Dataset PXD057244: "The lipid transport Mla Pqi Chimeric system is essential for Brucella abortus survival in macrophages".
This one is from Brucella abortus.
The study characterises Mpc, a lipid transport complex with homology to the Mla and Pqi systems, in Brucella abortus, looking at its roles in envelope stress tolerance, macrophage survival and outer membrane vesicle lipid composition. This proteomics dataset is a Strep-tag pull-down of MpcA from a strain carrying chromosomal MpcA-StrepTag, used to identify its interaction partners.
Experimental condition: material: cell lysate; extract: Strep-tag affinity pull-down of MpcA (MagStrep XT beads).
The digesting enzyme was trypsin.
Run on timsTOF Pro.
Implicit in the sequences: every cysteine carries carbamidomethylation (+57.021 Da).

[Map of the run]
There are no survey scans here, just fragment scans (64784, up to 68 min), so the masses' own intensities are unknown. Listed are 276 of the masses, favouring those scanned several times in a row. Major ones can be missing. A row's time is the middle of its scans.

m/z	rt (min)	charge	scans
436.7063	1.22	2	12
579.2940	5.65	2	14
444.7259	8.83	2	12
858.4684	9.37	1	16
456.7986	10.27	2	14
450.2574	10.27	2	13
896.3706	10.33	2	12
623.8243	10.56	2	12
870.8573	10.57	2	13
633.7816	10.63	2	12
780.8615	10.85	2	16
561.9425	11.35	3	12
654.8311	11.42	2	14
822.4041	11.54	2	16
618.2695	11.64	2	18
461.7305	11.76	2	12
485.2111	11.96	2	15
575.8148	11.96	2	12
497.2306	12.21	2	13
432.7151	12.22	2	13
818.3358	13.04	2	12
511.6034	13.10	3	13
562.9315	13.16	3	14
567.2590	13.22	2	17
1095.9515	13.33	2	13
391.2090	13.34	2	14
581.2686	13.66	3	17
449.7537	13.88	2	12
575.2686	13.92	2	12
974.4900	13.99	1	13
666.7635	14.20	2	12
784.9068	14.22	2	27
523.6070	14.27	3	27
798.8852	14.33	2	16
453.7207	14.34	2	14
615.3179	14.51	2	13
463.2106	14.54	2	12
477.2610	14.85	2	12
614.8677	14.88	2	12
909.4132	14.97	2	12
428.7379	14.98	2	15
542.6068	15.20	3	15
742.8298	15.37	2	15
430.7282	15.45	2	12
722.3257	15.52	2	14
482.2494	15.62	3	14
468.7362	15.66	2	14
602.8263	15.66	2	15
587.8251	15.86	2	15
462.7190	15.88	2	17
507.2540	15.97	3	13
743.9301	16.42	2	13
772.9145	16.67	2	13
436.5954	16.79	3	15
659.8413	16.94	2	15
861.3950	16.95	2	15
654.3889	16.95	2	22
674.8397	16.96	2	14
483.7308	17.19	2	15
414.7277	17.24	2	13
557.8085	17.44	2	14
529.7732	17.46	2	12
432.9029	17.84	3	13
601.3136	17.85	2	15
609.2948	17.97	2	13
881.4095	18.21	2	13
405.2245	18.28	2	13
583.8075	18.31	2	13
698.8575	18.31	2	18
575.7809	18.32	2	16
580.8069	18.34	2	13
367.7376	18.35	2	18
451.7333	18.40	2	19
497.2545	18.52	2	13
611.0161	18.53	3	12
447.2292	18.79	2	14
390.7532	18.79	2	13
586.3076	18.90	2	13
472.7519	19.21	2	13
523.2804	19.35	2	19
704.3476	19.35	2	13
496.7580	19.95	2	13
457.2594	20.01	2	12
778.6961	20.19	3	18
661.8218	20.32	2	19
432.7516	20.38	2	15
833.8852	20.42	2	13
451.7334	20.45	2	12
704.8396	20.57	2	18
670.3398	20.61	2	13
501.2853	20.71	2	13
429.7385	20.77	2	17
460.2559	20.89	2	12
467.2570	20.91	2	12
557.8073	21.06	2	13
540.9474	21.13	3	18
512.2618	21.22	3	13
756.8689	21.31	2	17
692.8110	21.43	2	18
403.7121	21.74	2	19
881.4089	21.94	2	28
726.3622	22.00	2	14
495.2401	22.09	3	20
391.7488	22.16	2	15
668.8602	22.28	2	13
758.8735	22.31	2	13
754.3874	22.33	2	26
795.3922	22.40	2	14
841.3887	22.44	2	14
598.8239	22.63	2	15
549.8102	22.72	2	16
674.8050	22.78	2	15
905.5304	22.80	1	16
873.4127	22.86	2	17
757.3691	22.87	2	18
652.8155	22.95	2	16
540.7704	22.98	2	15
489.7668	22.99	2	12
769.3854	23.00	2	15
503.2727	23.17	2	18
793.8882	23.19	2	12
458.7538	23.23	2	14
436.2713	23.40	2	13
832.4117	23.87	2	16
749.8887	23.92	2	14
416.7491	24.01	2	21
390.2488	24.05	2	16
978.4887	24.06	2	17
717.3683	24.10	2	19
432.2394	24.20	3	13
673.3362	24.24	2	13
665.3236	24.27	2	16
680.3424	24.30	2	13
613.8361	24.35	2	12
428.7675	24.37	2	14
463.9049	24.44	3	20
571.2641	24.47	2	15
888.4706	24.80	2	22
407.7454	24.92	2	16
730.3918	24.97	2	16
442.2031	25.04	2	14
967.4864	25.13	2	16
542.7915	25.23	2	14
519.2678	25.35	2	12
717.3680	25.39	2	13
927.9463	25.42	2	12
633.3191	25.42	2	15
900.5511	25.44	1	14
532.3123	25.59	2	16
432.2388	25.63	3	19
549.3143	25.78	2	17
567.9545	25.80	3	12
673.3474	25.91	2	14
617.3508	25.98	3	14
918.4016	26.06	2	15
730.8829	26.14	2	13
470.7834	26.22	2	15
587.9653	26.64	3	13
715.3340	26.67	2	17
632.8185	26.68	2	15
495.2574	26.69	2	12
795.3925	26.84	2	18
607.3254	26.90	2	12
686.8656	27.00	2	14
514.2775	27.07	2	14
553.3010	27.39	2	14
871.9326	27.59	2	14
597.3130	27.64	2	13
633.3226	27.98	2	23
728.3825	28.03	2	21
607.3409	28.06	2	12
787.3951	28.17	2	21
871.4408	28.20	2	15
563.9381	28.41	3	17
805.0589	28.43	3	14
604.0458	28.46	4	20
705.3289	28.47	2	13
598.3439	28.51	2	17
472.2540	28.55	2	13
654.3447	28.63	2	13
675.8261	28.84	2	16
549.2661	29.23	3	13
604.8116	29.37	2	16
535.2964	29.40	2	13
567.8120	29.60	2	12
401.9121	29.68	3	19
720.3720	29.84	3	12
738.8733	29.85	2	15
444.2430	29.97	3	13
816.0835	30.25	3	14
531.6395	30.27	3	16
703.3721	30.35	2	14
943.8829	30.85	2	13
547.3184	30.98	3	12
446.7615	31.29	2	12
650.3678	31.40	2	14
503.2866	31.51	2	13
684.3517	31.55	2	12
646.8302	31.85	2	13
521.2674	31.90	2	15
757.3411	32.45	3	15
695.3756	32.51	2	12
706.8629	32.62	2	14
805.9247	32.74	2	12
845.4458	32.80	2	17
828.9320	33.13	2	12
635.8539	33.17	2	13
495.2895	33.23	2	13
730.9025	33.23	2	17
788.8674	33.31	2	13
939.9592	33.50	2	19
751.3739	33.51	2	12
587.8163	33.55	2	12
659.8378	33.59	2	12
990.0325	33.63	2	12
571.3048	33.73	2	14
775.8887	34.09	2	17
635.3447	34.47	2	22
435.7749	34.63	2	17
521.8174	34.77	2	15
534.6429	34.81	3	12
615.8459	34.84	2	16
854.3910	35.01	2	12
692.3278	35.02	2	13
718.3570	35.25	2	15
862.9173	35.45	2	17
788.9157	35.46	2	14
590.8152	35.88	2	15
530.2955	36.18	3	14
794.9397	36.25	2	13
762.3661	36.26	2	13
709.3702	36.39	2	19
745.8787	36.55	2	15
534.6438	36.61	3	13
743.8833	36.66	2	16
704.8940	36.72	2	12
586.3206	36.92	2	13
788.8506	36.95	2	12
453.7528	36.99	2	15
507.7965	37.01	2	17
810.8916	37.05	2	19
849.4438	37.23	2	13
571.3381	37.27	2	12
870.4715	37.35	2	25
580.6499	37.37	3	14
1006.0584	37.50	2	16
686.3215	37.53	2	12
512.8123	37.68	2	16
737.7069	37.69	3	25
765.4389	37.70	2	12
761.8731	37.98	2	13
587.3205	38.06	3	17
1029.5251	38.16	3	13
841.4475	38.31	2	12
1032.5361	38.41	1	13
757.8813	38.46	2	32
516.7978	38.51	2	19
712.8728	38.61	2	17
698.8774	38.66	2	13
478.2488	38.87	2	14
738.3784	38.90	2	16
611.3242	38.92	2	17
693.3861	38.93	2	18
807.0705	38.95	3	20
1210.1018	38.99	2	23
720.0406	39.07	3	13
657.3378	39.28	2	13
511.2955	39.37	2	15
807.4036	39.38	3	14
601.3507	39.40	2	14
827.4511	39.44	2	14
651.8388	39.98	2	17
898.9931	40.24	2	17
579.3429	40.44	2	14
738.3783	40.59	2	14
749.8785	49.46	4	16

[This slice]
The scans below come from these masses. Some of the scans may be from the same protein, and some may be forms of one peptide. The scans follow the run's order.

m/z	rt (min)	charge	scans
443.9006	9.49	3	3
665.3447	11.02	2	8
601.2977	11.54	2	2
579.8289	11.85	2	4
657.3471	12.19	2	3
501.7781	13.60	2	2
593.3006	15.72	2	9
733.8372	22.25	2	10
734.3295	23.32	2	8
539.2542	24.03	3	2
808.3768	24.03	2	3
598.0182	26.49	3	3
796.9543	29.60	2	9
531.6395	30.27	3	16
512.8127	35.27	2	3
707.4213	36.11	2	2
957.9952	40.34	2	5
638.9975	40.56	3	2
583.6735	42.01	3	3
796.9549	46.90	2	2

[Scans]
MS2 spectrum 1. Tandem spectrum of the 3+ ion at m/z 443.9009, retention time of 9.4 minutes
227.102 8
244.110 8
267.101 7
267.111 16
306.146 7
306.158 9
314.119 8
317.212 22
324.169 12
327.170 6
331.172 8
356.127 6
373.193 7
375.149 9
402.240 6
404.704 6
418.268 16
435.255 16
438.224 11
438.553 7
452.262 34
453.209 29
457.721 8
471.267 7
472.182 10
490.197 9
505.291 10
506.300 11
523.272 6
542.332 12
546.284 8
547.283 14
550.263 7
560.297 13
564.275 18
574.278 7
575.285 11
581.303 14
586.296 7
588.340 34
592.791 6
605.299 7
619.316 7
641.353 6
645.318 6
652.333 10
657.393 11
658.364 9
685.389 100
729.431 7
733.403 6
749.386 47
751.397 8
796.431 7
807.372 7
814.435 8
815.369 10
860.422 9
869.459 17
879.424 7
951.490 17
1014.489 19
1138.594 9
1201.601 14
Rank 1: KSVHEPM[+15.9949]STGLK
Confidence: near certain
Protein: ATP synthase subunit alpha (atpA, Q57B86)
Ions assigned:
mz,ion
306.158,internal-SVH-H2O
324.169,internal-SVH
331.172,b6-NH3++
418.268,y4
438.224,parent-NH3+++
452.262,b4
453.209,internal-SVHE
490.197,internal-PM[+15.9949]STG
564.275,b5-NH3
581.303,b5
652.333,y6
685.389,y7-CH4SO
749.386,y7
814.435,y8-CH4SO
860.422,y8-H2O
951.490,y9-CH4SO

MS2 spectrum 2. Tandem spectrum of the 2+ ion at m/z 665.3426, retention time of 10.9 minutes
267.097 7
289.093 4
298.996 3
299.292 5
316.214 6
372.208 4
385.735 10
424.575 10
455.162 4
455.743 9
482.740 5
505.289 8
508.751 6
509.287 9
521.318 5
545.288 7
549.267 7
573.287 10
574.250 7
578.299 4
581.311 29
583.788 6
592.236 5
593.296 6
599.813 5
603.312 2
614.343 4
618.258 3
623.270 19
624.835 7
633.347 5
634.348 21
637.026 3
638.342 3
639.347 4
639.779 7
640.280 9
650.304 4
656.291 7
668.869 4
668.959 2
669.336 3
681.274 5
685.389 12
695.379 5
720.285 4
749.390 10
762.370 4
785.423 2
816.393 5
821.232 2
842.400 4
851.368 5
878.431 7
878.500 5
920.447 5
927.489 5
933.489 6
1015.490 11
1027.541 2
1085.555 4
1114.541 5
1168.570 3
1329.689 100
Rank 1: KSVHEPM[+15.9949]STGLK
Confidence: very likely
Protein: ATP synthase subunit alpha (atpA, Q57B86)
Ions assigned:
mz,ion
505.289,y5
549.267,y10-NH3++
581.311,b5
583.788,b11-NH3++
633.347,parent-CH4SO++
685.389,y7-CH4SO
749.390,y7
878.431,y8
1015.490,y9
1114.541,y10
1329.689,parent

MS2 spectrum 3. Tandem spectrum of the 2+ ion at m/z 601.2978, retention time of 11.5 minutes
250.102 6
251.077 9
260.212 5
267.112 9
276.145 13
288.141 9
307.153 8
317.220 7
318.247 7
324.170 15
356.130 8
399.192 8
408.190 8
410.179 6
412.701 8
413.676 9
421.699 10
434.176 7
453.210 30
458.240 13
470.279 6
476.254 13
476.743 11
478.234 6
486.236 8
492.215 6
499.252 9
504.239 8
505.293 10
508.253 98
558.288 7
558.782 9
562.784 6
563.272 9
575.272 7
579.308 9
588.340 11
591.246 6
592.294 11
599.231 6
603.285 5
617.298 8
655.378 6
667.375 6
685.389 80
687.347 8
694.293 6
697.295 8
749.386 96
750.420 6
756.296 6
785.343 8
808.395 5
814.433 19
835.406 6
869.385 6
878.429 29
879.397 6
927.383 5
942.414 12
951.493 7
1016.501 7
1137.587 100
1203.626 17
Relative to scan 2, the neutral mass is about 128.09 Da lighter. The peaks in common include scan 2's y5, y7 and y8. Shifted by that mass: that scan's b5 to 453.210 (b4 here).
Rank 1: SVHEPM[+15.9949]STGLK
Confidence: near certain
Protein: ATP synthase subunit alpha (atpA, Q57B86)
Ions assigned:
mz,ion
317.220,y3
324.170,b3
453.210,b4
505.293,y5
508.253,y9++
588.340,y6-CH4SO
592.294,parent-H2O++
603.285,internal-PM[+15.9949]STGL
685.389,y7-CH4SO
697.295,b6
749.386,y7
814.433,y8-CH4SO
878.429,y8
942.414,b9
951.493,y9-CH4SO

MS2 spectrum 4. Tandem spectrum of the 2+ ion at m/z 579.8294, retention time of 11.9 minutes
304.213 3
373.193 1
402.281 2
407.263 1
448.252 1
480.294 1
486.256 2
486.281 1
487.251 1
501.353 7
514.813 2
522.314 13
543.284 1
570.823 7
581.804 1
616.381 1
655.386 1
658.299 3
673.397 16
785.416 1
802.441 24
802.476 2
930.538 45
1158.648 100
Rank 1: DIKEGDVVKR
Confidence: near certain
Protein: ATP synthase subunit alpha (atpA, Q57B86)
Ions assigned:
mz,ion
402.281,y3
486.256,b4
501.353,y4
522.314,y9++
543.284,b5
570.823,parent-H2O++
616.381,y5
655.386,y6-H2O
658.299,b6
673.397,y6
785.416,y7-NH3
802.441,y7
930.538,y8
1158.648,parent

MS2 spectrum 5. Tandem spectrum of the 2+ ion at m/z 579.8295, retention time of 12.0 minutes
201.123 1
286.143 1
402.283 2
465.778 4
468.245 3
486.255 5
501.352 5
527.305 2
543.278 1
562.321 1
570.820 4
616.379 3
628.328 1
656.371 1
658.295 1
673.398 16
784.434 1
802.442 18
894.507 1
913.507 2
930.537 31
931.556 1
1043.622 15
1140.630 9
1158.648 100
Same precursor as scan 4 and at about the same time. Shared peaks include scan 4's b4, b5, y3, y4, y5, y6, y7 and y8.
Rank 1: DIKEGDVVKR
Confidence: near certain
Protein: ATP synthase subunit alpha (atpA, Q57B86)
Ions assigned:
mz,ion
201.123,a2
402.283,y3
468.245,b4-H2O
486.255,b4
501.352,y4
543.278,b5
570.820,parent-H2O++
616.379,y5
656.371,y6-NH3
673.398,y6
784.434,y7-H2O
802.442,y7
913.507,y8-NH3
930.537,y8
1043.622,y9
1158.648,parent

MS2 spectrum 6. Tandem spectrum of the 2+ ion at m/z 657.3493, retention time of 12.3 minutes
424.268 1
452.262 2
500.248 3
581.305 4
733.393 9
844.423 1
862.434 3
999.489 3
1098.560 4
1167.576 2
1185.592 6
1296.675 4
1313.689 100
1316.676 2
Compared with scan 2, the neutral mass is about 15.99 Da lighter. The peaks in common include that scan's b5. Shifted by that mass: scan 2's y7 to 733.393, y8 to 862.434, y9 to 999.489, y10 to 1098.560.
Rank 1: KSVHEPMSTGLK
Confidence: near certain
Protein: ATP synthase subunit alpha (atpA, Q57B86)
Ions assigned:
mz,ion
424.268,a4
452.262,b4
500.248,y9++
581.305,b5
733.393,y7
844.423,y8-H2O
862.434,y8
999.489,y9
1098.560,y10
1167.576,b11
1185.592,y11
1313.689,parent

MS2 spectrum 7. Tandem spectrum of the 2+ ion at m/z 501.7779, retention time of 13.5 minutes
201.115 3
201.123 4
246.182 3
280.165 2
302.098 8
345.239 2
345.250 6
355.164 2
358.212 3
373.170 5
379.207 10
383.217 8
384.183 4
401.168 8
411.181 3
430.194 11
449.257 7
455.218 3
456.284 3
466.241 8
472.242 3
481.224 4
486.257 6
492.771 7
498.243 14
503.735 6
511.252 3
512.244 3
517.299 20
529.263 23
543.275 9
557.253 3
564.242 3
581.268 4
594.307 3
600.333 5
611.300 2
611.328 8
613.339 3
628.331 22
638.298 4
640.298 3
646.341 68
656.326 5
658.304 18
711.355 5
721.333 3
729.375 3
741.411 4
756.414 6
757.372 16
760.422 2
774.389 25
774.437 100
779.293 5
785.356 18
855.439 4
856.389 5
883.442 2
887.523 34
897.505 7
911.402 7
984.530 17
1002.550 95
Compared with scan 4, this peptide measures about 156.10 Da lighter. The peaks in common include scan 4's b4, b5 and b6. Moved by the same mass: scan 4's y3 to 246.182 (y2 here), y4 to 345.250 (y3 here), y6 to 517.299 (y5 here), y7 to 646.341 (y6 here), y8 to 774.437 (y7 here).
Rank 1: DIKEGDVVK
Confidence: near certain
Protein: ATP synthase subunit alpha (atpA, Q57B86)
Ions assigned:
mz,ion
201.123,a2
246.182,y2
302.098,internal-EGD
345.250,y3
379.207,y7-NH3++
401.168,internal-EGDV
430.194,internal-KEGD
486.257,b4
492.771,parent-H2O++
517.299,y5
543.275,b5
628.331,y6-H2O
640.298,b6-H2O
646.341,y6
658.304,b6
729.375,a7
757.372,b7
774.437,y7
887.523,y8
1002.550,parent
Likely interfering peptide: EVYLDHAR [z=2] - y3 383.217, y4 498.243, y5 611.328, y6 774.389

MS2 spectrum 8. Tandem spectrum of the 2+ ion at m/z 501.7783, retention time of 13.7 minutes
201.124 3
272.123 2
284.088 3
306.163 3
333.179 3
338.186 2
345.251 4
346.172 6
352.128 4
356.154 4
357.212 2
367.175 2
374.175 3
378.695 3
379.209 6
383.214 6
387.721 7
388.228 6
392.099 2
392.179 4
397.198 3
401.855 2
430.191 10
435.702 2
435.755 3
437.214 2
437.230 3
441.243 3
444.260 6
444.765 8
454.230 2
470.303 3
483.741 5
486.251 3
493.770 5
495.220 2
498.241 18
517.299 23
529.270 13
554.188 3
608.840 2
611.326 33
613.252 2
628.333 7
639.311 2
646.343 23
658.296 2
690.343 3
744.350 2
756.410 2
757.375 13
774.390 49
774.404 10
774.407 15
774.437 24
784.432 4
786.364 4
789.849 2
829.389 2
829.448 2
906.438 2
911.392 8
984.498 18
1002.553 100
Same precursor as scan 7 and at about the same time. Recurring here: that scan's b4, b6, b7, y3, y5, y6 and y7.
Rank 1: DIKEGDVVK
Confidence: near certain
Protein: ATP synthase subunit alpha (atpA, Q57B86)
Ions assigned:
mz,ion
201.124,a2
272.123,internal-GDV
345.251,y3
357.212,b3
379.209,y7-NH3++
387.721,y7++
430.191,internal-KEGD
435.755,y8-NH3++
444.260,y8++
486.251,b4
517.299,y5
628.333,y6-H2O
646.343,y6
658.296,b6
756.410,y7-H2O
757.375,b7
774.437,y7
1002.553,parent
Likely interfering peptide: EVYLDHAR [z=2] - y3 383.214, b3 392.179, y4 498.241, y5 611.326, y6 774.390

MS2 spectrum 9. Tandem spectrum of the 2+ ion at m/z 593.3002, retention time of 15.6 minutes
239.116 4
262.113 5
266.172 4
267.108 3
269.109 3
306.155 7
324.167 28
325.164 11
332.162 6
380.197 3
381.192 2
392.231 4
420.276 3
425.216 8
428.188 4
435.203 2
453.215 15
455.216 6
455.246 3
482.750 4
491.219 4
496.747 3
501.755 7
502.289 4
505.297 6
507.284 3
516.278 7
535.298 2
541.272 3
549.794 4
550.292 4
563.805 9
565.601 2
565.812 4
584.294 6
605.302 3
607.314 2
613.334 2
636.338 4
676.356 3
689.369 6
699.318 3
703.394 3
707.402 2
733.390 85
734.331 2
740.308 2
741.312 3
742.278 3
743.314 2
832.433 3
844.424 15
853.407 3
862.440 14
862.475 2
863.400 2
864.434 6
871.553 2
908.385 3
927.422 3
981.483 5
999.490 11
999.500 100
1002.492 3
Relative to scan 3, this peptide measures about 16.00 Da lighter. Shared peaks include that scan's b3, b4 and y5. Moved by the same mass: scan 3's y7 to 733.390, y8 to 862.440.
Rank 1: SVHEPMSTGLK
Confidence: near certain
Protein: ATP synthase subunit alpha (atpA, Q57B86)
Ions assigned:
mz,ion
239.116,internal-HE-CO
267.108,internal-HE
306.155,b3-H2O
324.167,b3
425.216,a4
435.203,b8++
453.215,b4
505.297,y5
541.272,y10-NH3++
549.794,y10++
550.292,y10++ isotope
584.294,parent-H2O++
636.338,y6
733.390,y7
844.424,y8-H2O
862.440,y8
908.385,b9-H2O
981.483,y9-H2O
999.490,y9

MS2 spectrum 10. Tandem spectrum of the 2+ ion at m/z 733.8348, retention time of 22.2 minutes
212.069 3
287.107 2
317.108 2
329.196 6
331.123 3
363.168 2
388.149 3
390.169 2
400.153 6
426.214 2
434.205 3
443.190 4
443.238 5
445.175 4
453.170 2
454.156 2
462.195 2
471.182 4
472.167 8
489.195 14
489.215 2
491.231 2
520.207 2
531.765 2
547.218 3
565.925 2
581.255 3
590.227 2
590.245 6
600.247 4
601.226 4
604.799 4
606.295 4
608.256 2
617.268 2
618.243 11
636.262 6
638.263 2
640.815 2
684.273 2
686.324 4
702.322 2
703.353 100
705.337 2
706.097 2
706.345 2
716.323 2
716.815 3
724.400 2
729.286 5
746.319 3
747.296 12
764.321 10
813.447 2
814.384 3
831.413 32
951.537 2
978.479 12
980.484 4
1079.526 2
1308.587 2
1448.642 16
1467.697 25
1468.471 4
Rank 1: ASDNTFQPYNGPR
Confidence: near certain
Protein: Lectin-like protein BA14k (BruAb2_0497, P0C8N0)
Ions assigned:
mz,ion
317.108,internal-SDN
329.196,y3
331.123,internal-DNT
363.168,internal-NTF
388.149,b4
426.214,y4-NH3
443.238,y4
471.182,b5-H2O
472.167,b5-NH3
489.195,b5
606.295,y5
636.262,b6
686.324,y6-NH3
703.353,y6
746.319,b7-H2O
747.296,b7-NH3
764.321,b7
814.384,y7-NH3
831.413,y7
978.479,y8
1079.526,y9
1308.587,y11

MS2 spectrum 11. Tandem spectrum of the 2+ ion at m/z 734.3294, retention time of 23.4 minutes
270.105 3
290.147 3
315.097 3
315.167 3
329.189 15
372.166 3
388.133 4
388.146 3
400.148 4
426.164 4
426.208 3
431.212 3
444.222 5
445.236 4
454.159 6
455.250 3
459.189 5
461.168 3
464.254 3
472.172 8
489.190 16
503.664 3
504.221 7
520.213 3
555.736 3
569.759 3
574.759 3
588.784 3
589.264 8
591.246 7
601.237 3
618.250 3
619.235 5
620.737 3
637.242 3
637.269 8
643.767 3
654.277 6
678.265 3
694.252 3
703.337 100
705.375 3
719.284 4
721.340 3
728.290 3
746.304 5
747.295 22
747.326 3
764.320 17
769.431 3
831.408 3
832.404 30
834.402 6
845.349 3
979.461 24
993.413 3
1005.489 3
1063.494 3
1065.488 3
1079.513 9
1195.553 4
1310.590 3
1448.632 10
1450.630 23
Compared with scan 10, this peptide measures about 0.99 Da heavier. Shared peaks include that scan's b4, b5, b7 and y3. Shifted by that mass: scan 10's y4 to 444.222, y7 to 832.404, y8 to 979.461.
Rank 1: ASDNTFQPYN[+0.9840]GPR
Confidence: near certain
Protein: Lectin-like protein BA14k (BruAb2_0497, P0C8N0)
Ions assigned:
mz,ion
329.189,y3
388.146,b4
426.208,y4-H2O
444.222,y4
472.172,b5-NH3
489.190,b5
588.784,y10-H2O++
589.264,y10-NH3++
618.250,b6-H2O
619.235,b6-NH3
746.304,b7-H2O
747.295,b7-NH3
764.320,b7
832.404,y7
979.461,y8
1063.494,y9-NH3

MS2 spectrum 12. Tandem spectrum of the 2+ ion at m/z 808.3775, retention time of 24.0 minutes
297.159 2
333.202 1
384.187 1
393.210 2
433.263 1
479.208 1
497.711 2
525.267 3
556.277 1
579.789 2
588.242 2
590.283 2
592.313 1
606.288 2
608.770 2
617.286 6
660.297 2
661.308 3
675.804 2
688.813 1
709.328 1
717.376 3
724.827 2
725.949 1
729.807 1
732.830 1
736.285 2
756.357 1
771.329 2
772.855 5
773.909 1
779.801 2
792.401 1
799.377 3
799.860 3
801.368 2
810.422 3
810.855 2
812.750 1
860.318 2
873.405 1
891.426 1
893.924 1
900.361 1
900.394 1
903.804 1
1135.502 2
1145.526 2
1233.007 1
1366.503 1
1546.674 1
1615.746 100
Rank 1: APAGSPHVQWCYSR
Confidence: very likely
Protein: Lectin-like protein BA14k (BruAb2_0497, P0C8N0)
Ions assigned:
mz,ion
297.159,b4
384.187,b5
660.297,y10++
688.813,y11++
717.376,b8
771.329,y5
772.855,y13++
799.377,parent-H2O++
799.860,parent-NH3++
1135.502,y8
1615.746,parent

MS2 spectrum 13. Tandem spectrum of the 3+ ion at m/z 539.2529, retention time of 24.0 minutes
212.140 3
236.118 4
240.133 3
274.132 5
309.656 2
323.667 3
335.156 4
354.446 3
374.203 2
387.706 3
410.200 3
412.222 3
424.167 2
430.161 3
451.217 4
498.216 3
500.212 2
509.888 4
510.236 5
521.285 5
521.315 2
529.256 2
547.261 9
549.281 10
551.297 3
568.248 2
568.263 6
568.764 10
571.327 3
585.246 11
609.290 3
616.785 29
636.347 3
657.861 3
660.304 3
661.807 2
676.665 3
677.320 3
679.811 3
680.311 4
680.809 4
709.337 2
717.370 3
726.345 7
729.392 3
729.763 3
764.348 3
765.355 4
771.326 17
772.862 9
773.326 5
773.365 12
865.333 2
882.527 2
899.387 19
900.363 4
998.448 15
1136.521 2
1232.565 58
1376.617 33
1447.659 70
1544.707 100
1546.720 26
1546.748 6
The same neutral mass as scan 12, in a different charge state and at about the same time. Recurring here: scan 12's b8, y5, y10++ and y13++.
Rank 1: APAGSPHVQWCYSR
Confidence: near certain
Protein: Lectin-like protein BA14k (BruAb2_0497, P0C8N0)
Ions assigned:
mz,ion
212.140,a3
240.133,b3
309.656,b7++
547.261,internal-PAGSPH
568.263,y8++
585.246,y4
616.785,y9++
660.304,y10++
679.811,y11-H2O++
680.311,y11-H2O++ isotope
680.809,y11-H2O++ 2nd isotope
717.370,b8
764.348,y13-NH3++
771.326,y5
772.862,y13++
773.365,y13++ isotope
899.387,y6
998.448,y7
1232.565,y9
1376.617,y11
1447.659,y12
1544.707,y13

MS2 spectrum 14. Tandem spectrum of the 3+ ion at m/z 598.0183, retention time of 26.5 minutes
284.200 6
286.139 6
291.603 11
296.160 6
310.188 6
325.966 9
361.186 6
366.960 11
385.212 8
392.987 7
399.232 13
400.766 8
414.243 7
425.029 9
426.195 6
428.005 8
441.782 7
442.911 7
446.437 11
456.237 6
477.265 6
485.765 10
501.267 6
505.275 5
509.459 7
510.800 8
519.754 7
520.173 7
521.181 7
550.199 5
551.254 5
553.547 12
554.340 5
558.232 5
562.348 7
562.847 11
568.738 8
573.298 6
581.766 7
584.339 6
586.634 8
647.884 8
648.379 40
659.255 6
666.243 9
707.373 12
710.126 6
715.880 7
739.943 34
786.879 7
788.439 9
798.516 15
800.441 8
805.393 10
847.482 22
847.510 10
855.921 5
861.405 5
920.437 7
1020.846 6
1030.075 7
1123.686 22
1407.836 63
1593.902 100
Rank 1: VVDALGNPIDGKGPIKAK
Confidence: very likely
Protein: ATP synthase subunit alpha (atpA, Q57B86)
Ions assigned:
mz,ion
286.139,internal-VDA
296.160,b3-H2O
385.212,b4
562.348,y11++
647.884,y13++
739.943,y15++
788.439,y16-H2O++
798.516,y8
1123.686,y11
1407.836,y14
1593.902,y16

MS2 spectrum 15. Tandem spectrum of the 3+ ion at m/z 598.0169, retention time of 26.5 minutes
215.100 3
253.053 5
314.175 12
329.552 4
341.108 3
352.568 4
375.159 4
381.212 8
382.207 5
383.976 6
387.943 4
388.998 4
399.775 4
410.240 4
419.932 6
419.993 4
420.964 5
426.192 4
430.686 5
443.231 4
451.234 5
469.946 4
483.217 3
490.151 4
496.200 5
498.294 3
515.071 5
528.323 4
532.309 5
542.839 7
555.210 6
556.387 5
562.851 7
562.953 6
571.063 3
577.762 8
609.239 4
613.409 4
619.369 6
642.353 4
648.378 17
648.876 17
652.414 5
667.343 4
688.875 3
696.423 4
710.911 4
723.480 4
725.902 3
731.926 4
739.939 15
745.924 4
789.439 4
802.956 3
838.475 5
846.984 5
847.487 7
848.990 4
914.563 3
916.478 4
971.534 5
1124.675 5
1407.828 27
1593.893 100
The same precursor as scan 14 and at about the same time. Shared peaks include that scan's y14, y15++ and y16.
Rank 1: VVDALGNPIDGKGPIKAK
Confidence: very likely
Protein: ATP synthase subunit alpha (atpA, Q57B86)
Ions assigned:
mz,ion
314.175,b3
382.207,internal-LGNP
498.294,b5
556.387,y5
613.409,y6
619.369,y12++
739.939,y15++
838.475,y17-NH3++
846.984,y17++
847.487,y17++ isotope
1407.828,y14
1593.893,y16

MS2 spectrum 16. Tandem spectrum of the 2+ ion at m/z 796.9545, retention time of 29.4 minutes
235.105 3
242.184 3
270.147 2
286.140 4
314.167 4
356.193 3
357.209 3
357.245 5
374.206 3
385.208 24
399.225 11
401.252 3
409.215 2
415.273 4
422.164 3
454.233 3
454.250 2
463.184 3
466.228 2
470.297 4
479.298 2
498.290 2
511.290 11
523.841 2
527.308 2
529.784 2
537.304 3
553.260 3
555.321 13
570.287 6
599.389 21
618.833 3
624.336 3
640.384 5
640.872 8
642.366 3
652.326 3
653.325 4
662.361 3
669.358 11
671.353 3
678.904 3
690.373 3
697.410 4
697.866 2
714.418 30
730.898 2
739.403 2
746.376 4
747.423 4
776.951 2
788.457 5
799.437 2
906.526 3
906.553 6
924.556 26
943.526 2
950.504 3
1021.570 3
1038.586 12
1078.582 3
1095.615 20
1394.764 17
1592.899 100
Against scan 15, this peptide measures about 199.13 Da lighter. The peaks in common include that scan's b3 and b5. Moved by the same mass, divided by the ion's charge: scan 15's y5 to 357.245 (y3 here), y15++ to 640.384 (y13++ here), y16 to 1394.764 (y14 here), y17++ to 747.423 (y15++ here).
Rank 1: VVDALGNPIDGKGPIK
Confidence: near certain
Protein: ATP synthase subunit alpha (atpA, Q57B86)
Ions assigned:
mz,ion
242.184,y2-H2O
286.140,internal-VDA
314.167,b3
356.193,internal-ALGN
357.245,y3
385.208,b4
399.225,internal-VDAL
470.297,a5
498.290,b5
511.290,y10-NH3++
537.304,b6-H2O
555.321,b6
599.389,y6
618.833,b13++
640.384,y13++
652.326,b7-NH3
669.358,b7
714.418,y7
747.423,y15++
906.553,y9-H2O
924.556,y9
1021.570,y10-NH3
1038.586,y10
1078.582,y11-NH3
1095.615,y11
1394.764,y14
1592.899,parent

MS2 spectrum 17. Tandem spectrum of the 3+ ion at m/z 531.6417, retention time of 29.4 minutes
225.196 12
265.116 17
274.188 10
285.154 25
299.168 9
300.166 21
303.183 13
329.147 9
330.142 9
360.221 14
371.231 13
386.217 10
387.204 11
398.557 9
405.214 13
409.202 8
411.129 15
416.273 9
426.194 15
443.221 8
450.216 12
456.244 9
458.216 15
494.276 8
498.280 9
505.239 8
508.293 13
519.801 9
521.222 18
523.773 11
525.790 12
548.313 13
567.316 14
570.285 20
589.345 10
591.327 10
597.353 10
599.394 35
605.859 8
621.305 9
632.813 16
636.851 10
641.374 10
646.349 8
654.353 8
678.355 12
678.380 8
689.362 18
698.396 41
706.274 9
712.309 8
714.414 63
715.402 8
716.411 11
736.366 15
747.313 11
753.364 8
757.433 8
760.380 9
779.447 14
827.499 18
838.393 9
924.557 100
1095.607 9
Same neutral mass as scan 16, at another charge and at about the same time. The peaks in common include scan 16's y6, y7, y9 and y11.
Rank 1: VVDALGNPIDGKGPIK
Confidence: very likely
Protein: ATP synthase subunit alpha (atpA, Q57B86)
Ions assigned:
mz,ion
285.154,internal-LGN
519.801,y10++
548.313,y11++
599.394,y6
689.362,y14-NH3++
714.414,y7
715.402,b15-NH3++
827.499,y8
924.557,y9
1095.607,y11

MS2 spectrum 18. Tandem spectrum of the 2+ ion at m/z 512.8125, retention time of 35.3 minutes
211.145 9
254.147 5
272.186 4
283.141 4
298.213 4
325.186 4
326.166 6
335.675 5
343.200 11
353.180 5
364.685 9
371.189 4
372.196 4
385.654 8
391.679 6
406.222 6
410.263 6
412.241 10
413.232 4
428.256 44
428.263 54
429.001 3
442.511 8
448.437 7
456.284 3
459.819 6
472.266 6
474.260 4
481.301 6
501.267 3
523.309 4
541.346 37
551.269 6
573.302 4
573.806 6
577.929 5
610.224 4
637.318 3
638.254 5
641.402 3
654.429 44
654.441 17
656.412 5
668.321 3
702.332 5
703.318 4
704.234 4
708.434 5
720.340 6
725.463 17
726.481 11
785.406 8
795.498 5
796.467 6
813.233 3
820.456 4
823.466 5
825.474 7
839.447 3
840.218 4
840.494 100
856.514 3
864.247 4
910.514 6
Rank 1: AIDALIPVGR
Confidence: near certain
Protein: ATP synthase subunit alpha (atpA, Q57B86)
Ions assigned:
mz,ion
211.145,internal-IP
254.147,internal-PVG
298.213,internal-ALI
343.200,a4
353.180,b4-H2O
371.189,b4
412.241,y8-NH3++
428.263,y4
541.346,y5
654.429,y6
708.434,y7-NH3
725.463,y7
823.466,y8-NH3
840.494,y8

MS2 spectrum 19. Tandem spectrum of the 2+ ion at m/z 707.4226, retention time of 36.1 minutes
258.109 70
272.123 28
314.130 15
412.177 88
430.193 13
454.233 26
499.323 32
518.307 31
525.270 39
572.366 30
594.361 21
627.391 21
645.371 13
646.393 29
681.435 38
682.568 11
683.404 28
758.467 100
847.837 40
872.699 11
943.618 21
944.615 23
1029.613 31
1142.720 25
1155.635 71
Rank 1: AAEISAILKEQIK
Confidence: very likely
Protein: ATP synthase subunit alpha (atpA, Q57B86)
Ions assigned:
mz,ion
272.123,b3
454.233,b5-H2O
525.270,b6-H2O
627.391,y5-H2O
758.467,y6
1029.613,y9
1142.720,y10

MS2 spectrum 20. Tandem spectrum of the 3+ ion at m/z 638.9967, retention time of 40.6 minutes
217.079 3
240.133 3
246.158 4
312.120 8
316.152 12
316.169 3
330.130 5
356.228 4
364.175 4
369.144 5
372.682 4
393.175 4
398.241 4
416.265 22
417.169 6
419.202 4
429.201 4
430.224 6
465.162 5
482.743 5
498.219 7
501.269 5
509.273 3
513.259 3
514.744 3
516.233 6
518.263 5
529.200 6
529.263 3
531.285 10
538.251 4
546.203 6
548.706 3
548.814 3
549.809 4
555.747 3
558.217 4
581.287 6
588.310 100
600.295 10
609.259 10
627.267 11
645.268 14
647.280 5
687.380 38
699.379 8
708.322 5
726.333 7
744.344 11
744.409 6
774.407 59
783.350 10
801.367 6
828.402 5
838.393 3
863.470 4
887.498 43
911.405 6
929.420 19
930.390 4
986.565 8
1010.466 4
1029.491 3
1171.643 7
Rank 1: EAEVSEVGQVLSVGDGIAR
Confidence: near certain
Protein: ATP synthase subunit alpha (atpA, Q57B86)
Ions assigned:
mz,ion
246.158,y2
312.120,b3-H2O
316.152,internal-EVS
330.130,b3
398.241,internal-GQVL
416.265,y4
429.201,b4
498.219,b5-H2O
516.233,b5
531.285,y5
548.814,y11-H2O++
588.310,y6
627.267,b6-H2O
645.268,b6
687.380,y7
726.333,b7-H2O
744.344,b7
774.407,y8
783.350,b8-H2O
801.367,b8
887.498,y9
911.405,b9-H2O
929.420,b9
986.565,y10
1010.466,b10-H2O
1171.643,y12

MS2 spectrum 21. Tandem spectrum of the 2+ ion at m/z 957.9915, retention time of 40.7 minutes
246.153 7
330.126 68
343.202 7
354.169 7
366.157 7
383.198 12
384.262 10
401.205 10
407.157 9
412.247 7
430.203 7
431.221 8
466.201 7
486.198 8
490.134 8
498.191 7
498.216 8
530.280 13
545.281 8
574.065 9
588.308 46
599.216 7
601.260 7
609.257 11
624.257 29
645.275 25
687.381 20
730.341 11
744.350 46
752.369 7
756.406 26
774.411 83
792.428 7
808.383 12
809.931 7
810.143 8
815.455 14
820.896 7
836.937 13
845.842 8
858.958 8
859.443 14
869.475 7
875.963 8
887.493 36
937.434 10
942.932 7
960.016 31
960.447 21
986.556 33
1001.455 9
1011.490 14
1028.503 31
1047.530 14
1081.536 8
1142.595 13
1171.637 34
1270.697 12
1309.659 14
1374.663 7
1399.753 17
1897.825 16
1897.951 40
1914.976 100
The same neutral mass as scan 20, at another charge and at about the same time. The peaks in common include scan 20's b7, y2, y6, y7, y8, y9, y10 and y12.
Rank 1: EAEVSEVGQVLSVGDGIAR
Confidence: near certain
Protein: ATP synthase subunit alpha (atpA, Q57B86)
Ions assigned:
mz,ion
246.153,y2
330.126,b3
498.216,b5-H2O
588.308,y6
645.275,b6
687.381,y7
744.350,b7
756.406,y8-H2O
774.411,y8
869.475,y9-H2O
887.493,y9
986.556,y10
1028.503,b10
1171.637,y12
1270.697,y13
1309.659,b13-H2O
1399.753,y14
1914.976,parent

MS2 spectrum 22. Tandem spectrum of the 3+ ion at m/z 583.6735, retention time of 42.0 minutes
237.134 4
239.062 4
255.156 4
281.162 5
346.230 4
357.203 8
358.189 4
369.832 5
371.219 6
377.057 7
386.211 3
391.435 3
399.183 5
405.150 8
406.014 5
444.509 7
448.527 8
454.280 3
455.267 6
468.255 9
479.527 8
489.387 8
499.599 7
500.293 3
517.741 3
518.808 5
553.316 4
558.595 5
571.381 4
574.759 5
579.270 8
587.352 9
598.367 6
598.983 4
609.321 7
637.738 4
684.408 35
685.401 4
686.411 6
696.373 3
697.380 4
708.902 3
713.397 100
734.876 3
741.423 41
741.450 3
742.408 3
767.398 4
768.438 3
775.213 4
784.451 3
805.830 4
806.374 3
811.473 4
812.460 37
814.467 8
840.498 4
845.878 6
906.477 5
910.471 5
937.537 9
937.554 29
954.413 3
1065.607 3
Rank 1: RTGAIVDVPVGPELLGR
Confidence: near certain
Protein: ATP synthase subunit alpha (atpA, Q57B86)
Ions assigned:
mz,ion
357.203,b7++
371.219,y7++
386.211,b4
455.267,b9++
518.808,y10++
587.352,y5
598.367,b6
684.408,y6
685.401,a7
696.373,b7-NH3
708.902,y14-H2O++
713.397,b7
741.423,y7
812.460,b8
840.498,y8
937.554,y9
1065.607,b11

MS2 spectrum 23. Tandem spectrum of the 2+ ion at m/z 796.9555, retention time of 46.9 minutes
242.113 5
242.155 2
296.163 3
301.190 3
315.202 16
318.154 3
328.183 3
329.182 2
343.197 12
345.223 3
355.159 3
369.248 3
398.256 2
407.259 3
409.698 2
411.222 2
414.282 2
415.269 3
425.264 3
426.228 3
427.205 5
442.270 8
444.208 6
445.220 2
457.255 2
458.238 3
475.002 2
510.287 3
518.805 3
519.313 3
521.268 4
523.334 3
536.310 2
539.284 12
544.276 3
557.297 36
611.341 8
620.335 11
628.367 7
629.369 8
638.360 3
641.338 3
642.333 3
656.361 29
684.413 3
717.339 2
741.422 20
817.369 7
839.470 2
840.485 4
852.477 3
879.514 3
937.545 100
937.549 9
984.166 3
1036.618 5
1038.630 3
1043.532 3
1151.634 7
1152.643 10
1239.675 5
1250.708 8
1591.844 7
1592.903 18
Relative to scan 22, this peptide measures about 156.10 Da lighter. Shared peaks include scan 22's y6, y7, y8, y9 and y10++. Shifted by that mass: scan 22's b6 to 442.270 (b5 here), b7 to 557.297 (b6 here), b8 to 656.361 (b7 here).
Rank 1: TGAIVDVPVGPELLGR
Confidence: near certain
Protein: ATP synthase subunit alpha (atpA, Q57B86)
Ions assigned:
mz,ion
315.202,a4
343.197,b4
345.223,y3
411.222,internal-VDVP
442.270,b5
518.805,y10++
539.284,b6-H2O
557.297,b6
628.367,a7
638.360,b7-H2O
656.361,b7
684.413,y6
741.422,y7
840.485,y8
852.477,b9
937.545,y9
1036.618,y10
1151.634,y11
1152.643,y11 isotope
1250.708,y12
1592.903,parent

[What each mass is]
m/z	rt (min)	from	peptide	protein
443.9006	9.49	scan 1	KSVHEPM[+15.9949]STGLK	atpA
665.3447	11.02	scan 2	KSVHEPM[+15.9949]STGLK	atpA
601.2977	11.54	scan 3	SVHEPM[+15.9949]STGLK	atpA
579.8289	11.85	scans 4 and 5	DIKEGDVVKR	atpA
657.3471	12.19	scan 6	KSVHEPMSTGLK	atpA
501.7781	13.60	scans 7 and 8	DIKEGDVVK	atpA
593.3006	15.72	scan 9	SVHEPMSTGLK	atpA
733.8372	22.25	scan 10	ASDNTFQPYNGPR	BruAb2_0497
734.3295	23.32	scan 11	ASDNTFQPYN[+0.9840]GPR	BruAb2_0497
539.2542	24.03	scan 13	APAGSPHVQWCYSR	BruAb2_0497
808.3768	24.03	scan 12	APAGSPHVQWCYSR	BruAb2_0497
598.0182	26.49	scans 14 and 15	VVDALGNPIDGKGPIKAK	atpA
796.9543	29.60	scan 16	VVDALGNPIDGKGPIK	atpA
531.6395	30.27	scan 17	VVDALGNPIDGKGPIK	atpA
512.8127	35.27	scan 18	AIDALIPVGR	atpA
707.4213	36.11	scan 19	AAEISAILKEQIK	atpA
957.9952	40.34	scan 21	EAEVSEVGQVLSVGDGIAR	atpA
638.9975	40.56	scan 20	EAEVSEVGQVLSVGDGIAR	atpA
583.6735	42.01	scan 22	RTGAIVDVPVGPELLGR	atpA
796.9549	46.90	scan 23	TGAIVDVPVGPELLGR	atpA

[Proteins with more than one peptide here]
- Scans 1, 2, 3, 4, 5, 6, 7, 8, 9, 14, 15, 16, 17, 18, 19, 20, 21, 22 and 23: 11 peptides of ATP synthase subunit alpha (atpA, Q57B86). These scans cover residues 5-17, 22-40, 81-124 and 140-161 of its 509 residues.
- Scans 10, 11, 12 and 13: 2 peptides of Lectin-like protein BA14k (BruAb2_0497, P0C8N0). These scans cover residues 107-120 and 126-138 of its 147 residues.